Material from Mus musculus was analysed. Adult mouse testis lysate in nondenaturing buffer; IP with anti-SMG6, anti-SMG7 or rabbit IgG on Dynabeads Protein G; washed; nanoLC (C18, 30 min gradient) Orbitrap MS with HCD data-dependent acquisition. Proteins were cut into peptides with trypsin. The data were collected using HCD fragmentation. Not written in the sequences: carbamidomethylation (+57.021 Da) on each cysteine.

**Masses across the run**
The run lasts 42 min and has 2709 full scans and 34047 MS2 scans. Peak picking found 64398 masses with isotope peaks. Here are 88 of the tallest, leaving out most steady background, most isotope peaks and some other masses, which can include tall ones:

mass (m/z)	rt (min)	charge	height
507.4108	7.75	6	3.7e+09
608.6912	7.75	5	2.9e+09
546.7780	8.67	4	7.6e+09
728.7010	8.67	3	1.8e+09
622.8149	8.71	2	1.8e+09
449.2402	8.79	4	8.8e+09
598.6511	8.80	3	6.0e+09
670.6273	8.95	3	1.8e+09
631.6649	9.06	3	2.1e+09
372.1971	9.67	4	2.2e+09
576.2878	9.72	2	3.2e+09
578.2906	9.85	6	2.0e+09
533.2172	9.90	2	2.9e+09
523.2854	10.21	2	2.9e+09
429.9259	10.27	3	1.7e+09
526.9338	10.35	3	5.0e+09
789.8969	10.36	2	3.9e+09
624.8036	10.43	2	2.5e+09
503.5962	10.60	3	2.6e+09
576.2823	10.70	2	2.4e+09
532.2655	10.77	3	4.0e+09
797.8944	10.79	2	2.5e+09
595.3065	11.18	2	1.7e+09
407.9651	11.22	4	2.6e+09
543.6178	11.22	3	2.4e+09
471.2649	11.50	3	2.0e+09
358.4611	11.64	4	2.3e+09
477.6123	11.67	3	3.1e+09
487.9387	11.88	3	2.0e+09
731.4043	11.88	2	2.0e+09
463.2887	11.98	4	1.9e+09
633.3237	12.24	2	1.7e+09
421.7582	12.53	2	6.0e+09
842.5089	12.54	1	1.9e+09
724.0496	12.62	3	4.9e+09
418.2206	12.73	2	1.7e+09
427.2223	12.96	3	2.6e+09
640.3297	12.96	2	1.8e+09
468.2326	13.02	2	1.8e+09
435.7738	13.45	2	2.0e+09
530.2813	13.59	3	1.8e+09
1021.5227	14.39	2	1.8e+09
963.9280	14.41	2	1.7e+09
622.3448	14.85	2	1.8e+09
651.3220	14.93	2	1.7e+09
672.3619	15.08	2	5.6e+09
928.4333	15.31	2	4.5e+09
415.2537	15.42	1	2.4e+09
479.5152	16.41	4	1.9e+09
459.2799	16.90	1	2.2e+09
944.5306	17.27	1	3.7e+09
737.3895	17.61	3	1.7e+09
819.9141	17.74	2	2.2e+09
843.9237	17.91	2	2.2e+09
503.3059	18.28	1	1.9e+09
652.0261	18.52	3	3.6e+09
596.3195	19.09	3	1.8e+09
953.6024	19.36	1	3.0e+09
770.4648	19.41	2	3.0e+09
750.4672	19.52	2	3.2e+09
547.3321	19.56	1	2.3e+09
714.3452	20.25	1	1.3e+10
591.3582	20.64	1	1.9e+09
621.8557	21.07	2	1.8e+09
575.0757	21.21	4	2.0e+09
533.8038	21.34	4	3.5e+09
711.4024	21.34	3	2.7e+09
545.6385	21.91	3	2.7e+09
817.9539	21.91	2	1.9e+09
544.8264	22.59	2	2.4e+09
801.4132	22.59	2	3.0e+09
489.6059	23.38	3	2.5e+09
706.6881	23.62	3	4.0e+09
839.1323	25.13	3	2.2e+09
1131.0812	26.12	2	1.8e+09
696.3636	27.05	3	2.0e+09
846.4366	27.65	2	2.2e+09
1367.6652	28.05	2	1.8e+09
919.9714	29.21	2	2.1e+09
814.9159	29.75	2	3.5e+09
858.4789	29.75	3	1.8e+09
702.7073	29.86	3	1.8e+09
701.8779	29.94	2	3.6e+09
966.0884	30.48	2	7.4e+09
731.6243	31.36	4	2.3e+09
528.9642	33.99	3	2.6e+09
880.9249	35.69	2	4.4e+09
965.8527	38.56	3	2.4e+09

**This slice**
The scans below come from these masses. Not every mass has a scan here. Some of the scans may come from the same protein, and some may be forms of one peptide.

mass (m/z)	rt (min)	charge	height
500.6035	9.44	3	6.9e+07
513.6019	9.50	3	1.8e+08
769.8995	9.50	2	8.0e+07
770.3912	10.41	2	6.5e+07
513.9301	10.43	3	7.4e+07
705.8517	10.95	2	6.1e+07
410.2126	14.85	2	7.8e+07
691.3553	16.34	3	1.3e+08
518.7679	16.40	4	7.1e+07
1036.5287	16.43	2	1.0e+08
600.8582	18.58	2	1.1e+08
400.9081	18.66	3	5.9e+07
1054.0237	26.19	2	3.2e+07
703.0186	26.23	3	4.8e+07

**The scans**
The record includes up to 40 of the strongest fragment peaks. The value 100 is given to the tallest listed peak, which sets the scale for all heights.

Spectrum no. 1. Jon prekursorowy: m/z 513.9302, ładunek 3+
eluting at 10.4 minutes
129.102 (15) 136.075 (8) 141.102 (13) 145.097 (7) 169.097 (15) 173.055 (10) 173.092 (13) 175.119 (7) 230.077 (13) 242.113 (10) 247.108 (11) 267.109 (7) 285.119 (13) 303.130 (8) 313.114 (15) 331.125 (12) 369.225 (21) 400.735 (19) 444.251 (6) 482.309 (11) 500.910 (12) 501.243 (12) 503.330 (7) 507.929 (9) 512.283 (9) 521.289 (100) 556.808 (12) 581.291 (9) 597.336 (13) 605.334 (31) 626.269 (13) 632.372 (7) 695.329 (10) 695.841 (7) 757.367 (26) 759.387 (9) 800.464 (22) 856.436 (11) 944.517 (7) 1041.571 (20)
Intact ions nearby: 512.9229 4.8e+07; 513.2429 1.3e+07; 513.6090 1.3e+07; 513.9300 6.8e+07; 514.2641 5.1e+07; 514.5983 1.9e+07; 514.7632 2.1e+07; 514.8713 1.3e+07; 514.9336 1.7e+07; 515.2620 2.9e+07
Likeliest peptide: N[Deamidated]GGTPAPGSPAESLRK
Posterior probability: 98%
Ion assignments:
mz,ion
503.330,y4
632.372,y5
800.464,y7
400.735,y7++
444.251,y8++
944.517,y9
1041.571,y10
521.289,y10++
556.808,y11++
605.334,y12++
173.055,b2
230.077,b3
331.125,b4
129.102,y1-H2O
512.283,y10-H2O++
313.114,b4-H2O
303.130,a4
507.929,parent-H2O+++
141.102,internal PA-CO
169.097,internal PA
242.113,internal PGS

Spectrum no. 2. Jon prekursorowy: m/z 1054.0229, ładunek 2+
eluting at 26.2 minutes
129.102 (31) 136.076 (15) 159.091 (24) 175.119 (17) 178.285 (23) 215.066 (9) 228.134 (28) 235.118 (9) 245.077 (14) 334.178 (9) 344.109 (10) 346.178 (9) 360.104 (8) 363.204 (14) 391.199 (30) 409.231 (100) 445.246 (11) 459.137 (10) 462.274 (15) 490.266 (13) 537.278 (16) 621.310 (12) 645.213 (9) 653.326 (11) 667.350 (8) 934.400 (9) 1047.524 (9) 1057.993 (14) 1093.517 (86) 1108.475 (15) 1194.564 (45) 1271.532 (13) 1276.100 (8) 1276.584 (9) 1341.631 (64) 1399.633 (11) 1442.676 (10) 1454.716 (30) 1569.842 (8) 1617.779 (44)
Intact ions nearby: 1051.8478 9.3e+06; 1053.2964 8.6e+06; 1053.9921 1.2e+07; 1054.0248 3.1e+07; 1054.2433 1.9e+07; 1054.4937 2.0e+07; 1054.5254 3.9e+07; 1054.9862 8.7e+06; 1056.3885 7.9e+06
Likeliest peptide: GVAYVYLFTPNNFPDPHR
Posterior probability: 99%
Ion assignments:
mz,ion
175.119,y1
409.231,y3
621.310,y5
1093.517,y9
1194.564,y10
1341.631,y11
1454.716,y12
1617.779,y13
228.134,b3
391.199,b4
490.266,b5
653.326,b6
129.102,a2
363.204,a4
462.274,a5
235.118,internal PH
334.178,internal VAY
346.178,internal FTP
136.076,Imm-Y

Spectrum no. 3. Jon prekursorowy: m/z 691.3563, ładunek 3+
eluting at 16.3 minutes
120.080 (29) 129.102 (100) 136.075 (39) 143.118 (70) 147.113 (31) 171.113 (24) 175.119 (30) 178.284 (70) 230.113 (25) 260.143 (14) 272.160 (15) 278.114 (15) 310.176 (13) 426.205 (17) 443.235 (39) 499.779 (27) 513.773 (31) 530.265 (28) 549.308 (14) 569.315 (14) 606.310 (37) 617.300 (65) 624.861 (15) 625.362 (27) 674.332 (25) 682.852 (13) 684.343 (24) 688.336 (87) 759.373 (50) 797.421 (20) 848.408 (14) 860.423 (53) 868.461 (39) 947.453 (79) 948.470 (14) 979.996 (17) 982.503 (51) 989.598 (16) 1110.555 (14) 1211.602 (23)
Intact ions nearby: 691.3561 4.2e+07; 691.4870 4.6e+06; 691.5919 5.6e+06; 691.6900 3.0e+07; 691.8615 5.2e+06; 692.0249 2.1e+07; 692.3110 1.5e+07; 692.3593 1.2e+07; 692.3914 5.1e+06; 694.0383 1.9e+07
Likeliest peptide: HQKDVFLSAVSTAASSPGNR
Posterior probability: 99%
Ion assignments:
mz,ion
175.119,y1
443.235,y4
530.265,y5
617.300,y6
688.336,y7
759.373,y8
860.423,y9
947.453,y10
868.461,b7
513.773,b9++
426.205,y4-NH3
143.118,internal AV-CO
171.113,internal AV
230.113,internal AAS
272.160,internal LSA
120.080,Imm-F

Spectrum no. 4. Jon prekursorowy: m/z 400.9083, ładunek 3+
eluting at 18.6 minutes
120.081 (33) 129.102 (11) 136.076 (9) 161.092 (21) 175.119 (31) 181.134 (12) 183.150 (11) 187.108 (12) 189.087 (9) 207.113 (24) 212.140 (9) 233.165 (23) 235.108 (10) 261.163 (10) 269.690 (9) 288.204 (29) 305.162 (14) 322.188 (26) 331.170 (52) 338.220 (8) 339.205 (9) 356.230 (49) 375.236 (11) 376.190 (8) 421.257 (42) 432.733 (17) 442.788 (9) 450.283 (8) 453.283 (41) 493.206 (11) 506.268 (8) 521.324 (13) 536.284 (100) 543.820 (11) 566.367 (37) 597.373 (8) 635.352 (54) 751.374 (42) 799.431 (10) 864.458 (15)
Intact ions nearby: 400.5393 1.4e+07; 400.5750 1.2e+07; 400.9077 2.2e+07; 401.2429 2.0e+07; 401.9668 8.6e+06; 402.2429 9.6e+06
Likeliest peptide: KVQPLVDVFR
Posterior probability: 99%
Ion assignments:
mz,ion
175.119,y1
322.188,y2
421.257,y3
536.284,y4
635.352,y5
356.230,b3
453.283,b4
566.367,b5
305.162,y2-NH3
338.220,b3-H2O
339.205,b3-NH3
120.081,Imm-F

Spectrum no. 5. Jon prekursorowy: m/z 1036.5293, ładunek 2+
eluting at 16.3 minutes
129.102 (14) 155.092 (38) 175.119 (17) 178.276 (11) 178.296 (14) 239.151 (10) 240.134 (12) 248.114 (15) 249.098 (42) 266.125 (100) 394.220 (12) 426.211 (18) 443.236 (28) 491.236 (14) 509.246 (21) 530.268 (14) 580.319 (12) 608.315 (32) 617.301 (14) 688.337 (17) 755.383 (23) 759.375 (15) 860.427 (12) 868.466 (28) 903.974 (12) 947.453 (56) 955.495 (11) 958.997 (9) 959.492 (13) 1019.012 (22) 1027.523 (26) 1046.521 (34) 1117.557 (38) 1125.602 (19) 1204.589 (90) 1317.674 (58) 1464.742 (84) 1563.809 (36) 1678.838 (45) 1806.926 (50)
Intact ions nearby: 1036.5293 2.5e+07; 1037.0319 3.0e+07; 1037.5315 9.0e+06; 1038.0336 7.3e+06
Same neutral mass as scan 3, at another charge and at about the same time. Recurring here: that scan's y1, y4, y5, y6, y7, y8, y9 and y10.
Likeliest peptide: HQKDVFLSAVSTAASSPGNR
Posterior probability: 99%
Ion assignments:
mz,ion
175.119,y1
443.236,y4
530.268,y5
617.301,y6
688.337,y7
759.375,y8
860.427,y9
947.453,y10
1046.521,y11
1117.557,y12
1204.589,y13
1317.674,y14
1464.742,y15
1563.809,y16
1678.838,y17
1806.926,y18
903.974,y18++
266.125,b2
394.220,b3
509.246,b4
608.315,b5
755.383,b6
868.466,b7
955.495,b8
1125.602,b10
426.211,y4-NH3
958.997,y19-H2O++
959.492,y19-NH3++
248.114,b2-H2O
249.098,b2-NH3
491.236,b4-H2O
580.319,a5
1027.523,parent-H2O++

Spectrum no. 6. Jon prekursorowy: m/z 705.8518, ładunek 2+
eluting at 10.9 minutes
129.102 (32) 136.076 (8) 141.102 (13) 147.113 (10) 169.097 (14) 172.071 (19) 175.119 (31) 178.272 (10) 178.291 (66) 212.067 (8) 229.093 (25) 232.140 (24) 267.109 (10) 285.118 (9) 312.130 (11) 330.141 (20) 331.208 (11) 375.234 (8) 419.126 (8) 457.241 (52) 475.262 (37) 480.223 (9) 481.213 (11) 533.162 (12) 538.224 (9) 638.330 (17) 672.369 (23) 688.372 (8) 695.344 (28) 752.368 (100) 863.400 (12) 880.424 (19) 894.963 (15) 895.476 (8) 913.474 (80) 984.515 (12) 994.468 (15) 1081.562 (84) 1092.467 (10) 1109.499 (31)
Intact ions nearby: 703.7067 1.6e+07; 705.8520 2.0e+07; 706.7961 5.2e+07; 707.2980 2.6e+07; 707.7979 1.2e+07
Likeliest peptide: NGGTPAPGSPAESLR
Posterior probability: 99%
Ion assignments:
mz,ion
175.119,y1
375.234,y3
672.369,y6
913.474,y9
457.241,y9++
984.515,y10
1081.562,y11
172.071,b2
229.093,b3
330.141,b4
212.067,b3-NH3
312.130,b4-H2O
480.223,b6-H2O
141.102,internal PA-CO
169.097,internal PA
Likely also present: DGMDNQGGYGSVGR, charge 2, m/z 706.80; its peaks: y2 232.140, y3 331.208, b4 419.126, y5 475.262, b5 533.162, y6 638.330, y7 695.344, y8 752.368, y9 880.424, y10 994.468, y11 1109.499

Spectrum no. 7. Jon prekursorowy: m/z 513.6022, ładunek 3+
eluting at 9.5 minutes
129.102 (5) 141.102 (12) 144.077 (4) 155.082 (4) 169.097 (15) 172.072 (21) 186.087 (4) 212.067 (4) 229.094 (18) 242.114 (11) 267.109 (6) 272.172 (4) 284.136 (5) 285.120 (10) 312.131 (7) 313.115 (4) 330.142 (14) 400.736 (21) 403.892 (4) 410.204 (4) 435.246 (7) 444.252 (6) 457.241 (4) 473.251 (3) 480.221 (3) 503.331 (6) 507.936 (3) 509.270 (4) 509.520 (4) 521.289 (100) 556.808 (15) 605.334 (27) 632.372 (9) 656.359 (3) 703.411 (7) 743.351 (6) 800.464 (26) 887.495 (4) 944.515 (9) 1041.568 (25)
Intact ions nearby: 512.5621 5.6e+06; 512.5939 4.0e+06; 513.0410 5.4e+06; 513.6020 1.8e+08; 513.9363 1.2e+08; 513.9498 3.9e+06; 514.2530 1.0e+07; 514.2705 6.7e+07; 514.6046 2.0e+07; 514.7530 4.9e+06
Relative to scan 1, the neutral mass is about 0.98 Da lighter. Recurring here: that scan's y7, y7++, y8++, y9, y10, y10++, y11++ and y12++. Shifted by that mass: that scan's b2 to 172.072, b3 to 229.094, b4 to 330.142.
Likeliest peptide: NGGTPAPGSPAESLRK
Posterior probability: 99%
Ion assignments:
mz,ion
503.331,y4
632.372,y5
703.411,y6
800.464,y7
400.736,y7++
887.495,y8
444.252,y8++
944.515,y9
1041.568,y10
521.289,y10++
556.808,y11++
605.334,y12++
172.072,b2
229.094,b3
330.142,b4
129.102,y1-H2O
435.246,y8-H2O++
212.067,b3-NH3
312.131,b4-H2O
313.115,b4-NH3
480.221,b6-H2O
144.077,a2
141.102,internal PA-CO
155.082,internal PG
169.097,internal PA
242.114,internal PGS
410.204,internal PAPGS

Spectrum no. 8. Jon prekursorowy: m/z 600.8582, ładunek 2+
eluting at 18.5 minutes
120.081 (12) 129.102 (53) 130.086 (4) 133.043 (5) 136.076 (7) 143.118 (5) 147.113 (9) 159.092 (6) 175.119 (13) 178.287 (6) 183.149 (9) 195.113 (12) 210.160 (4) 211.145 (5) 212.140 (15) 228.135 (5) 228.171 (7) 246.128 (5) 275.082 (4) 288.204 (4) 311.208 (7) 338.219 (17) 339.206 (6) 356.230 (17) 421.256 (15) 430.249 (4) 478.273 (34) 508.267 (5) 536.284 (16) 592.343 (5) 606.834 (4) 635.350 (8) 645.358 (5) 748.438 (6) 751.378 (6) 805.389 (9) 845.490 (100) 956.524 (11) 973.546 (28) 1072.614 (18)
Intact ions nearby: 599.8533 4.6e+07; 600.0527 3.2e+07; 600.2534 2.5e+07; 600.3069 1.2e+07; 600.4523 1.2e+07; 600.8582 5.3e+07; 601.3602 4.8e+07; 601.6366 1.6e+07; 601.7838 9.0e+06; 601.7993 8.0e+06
The same neutral mass as scan 4, in a different charge state and at about the same time. Shared peaks include scan 4's b3, y1, y3, y4 and y5.
Likeliest peptide: KVQPLVDVFR
Posterior probability: 99%
Ion assignments:
mz,ion
175.119,y1
421.256,y3
536.284,y4
635.350,y5
748.438,y6
845.490,y7
973.546,y8
1072.614,y9
228.171,b2
356.230,b3
956.524,y8-NH3
478.273,y8-H2O++
210.160,b2-H2O
211.145,b2-NH3
338.219,b3-H2O
339.206,b3-NH3
592.343,parent-NH3++
228.135,internal VQ
120.081,Imm-F

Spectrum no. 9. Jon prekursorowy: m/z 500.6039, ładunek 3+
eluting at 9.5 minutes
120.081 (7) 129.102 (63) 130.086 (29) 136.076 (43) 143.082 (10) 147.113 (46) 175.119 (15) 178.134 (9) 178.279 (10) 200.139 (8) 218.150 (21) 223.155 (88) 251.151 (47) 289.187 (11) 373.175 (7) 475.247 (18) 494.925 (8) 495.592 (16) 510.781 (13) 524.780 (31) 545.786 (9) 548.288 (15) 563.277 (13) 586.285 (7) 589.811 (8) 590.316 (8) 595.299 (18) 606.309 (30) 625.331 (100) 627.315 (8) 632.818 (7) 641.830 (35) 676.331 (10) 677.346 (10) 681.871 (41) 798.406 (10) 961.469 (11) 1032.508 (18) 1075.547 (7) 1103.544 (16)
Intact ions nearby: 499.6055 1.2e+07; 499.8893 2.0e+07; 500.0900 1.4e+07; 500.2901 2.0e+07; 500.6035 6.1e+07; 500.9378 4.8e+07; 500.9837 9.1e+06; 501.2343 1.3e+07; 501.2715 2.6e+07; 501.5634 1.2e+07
Likeliest peptide: HIAVERDQVYAAK
Posterior probability: 99%
Ion assignments:
mz,ion
147.113,y1
218.150,y2
289.187,y3
589.811,y10++
625.331,y11++
681.871,y12++
251.151,b2
475.247,b8++
524.780,b9++
606.309,b10++
641.830,b11++
677.346,b12++
129.102,y1-H2O
130.086,y1-NH3
200.139,y2-H2O
223.155,a2
494.925,parent-NH3+++
143.082,internal AA
136.076,Imm-Y
590.316,y10++ 13C

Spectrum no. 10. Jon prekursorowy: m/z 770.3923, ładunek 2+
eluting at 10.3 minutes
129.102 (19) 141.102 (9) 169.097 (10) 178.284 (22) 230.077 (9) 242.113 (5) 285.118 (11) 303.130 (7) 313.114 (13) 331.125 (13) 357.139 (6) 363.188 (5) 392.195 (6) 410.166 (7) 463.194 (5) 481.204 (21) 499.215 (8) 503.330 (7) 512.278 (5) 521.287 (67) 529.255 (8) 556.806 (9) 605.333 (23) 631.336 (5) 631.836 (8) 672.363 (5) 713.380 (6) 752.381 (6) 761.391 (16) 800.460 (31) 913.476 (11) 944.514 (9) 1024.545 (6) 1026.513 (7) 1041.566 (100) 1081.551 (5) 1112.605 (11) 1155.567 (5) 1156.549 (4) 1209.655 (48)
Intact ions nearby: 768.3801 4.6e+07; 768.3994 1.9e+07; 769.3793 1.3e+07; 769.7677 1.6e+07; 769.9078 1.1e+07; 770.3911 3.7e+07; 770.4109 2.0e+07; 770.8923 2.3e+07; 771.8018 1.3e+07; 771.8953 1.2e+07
The same neutral mass as scan 1, in a different charge state and at about the same time. Recurring here: that scan's b4, y4, y7, y9, y10, y10++, y11++ and y12++.
Likeliest peptide: N[Deamidated]GGTPAPGSPAESLRK
Posterior probability: 85%
Ion assignments:
mz,ion
503.330,y4
800.460,y7
944.514,y9
1041.566,y10
521.287,y10++
1112.605,y11
556.806,y11++
1209.655,y12
605.333,y12++
230.077,b3
331.125,b4
499.215,b6
129.102,y1-H2O
1024.545,y10-NH3
512.278,y10-H2O++
313.114,b4-H2O
410.166,b5-H2O
481.204,b6-H2O
303.130,a4
761.391,parent-H2O++
141.102,internal PA-CO
169.097,internal PA
242.113,internal PGS

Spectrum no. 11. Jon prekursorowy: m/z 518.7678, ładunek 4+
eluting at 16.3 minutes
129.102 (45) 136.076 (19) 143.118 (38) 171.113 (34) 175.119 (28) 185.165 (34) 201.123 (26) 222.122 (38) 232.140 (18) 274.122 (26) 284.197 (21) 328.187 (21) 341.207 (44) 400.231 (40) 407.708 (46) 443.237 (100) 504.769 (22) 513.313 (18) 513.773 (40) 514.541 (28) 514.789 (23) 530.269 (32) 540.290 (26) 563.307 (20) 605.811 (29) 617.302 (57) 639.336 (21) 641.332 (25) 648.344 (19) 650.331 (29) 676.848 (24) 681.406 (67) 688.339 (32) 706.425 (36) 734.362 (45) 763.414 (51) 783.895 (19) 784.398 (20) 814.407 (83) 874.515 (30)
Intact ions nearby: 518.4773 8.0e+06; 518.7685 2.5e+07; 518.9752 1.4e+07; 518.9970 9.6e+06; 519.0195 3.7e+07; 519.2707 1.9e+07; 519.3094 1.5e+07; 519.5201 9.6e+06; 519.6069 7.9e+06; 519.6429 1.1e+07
The same neutral mass as scan 5, in a different charge state and at about the same time. The peaks in common include scan 5's y1, y4, y5, y6 and y7.
Likeliest peptide: HQKDVFLSAVSTAASSPGNR
Posterior probability: 90%
Ion assignments:
mz,ion
175.119,y1
443.237,y4
222.122,y4++
530.269,y5
617.302,y6
688.339,y7
513.773,b9++
563.307,b10++
650.331,y14-H2O++
504.769,b9-H2O++
648.344,b12-H2O++

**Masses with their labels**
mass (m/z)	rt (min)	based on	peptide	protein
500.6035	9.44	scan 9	HIAVERDQVYAAK	Tdrd7
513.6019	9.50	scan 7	NGGTPAPGSPAESLRK	Tdrd7
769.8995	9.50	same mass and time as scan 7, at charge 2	NGGTPAPGSPAESLRK	Tdrd7
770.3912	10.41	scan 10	N[Deamidated]GGTPAPGSPAESLRK	Tdrd7
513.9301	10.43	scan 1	N[Deamidated]GGTPAPGSPAESLRK	Tdrd7
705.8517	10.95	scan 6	NGGTPAPGSPAESLR	Tdrd7
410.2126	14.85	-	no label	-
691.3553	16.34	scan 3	HQKDVFLSAVSTAASSPGNR	Tdrd7
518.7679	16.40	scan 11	HQKDVFLSAVSTAASSPGNR	Tdrd7
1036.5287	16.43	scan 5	HQKDVFLSAVSTAASSPGNR	Tdrd7
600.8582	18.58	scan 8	KVQPLVDVFR	Tdrd7
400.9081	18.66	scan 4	KVQPLVDVFR	Tdrd7
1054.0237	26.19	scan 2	GVAYVYLFTPNNFPDPHR	Tdrd7
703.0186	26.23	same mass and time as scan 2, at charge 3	GVAYVYLFTPNNFPDPHR	Tdrd7

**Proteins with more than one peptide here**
- Scans 1, 2, 3, 4, 5, 6, 7, 8, 9, 10 and 11: 6 peptides of Tudor domain-containing protein 7 (Tdrd7, Q8K1H1). These scans cover residues 801-818, 832-867, 944-956 and 992-1001 of its 1086 residues.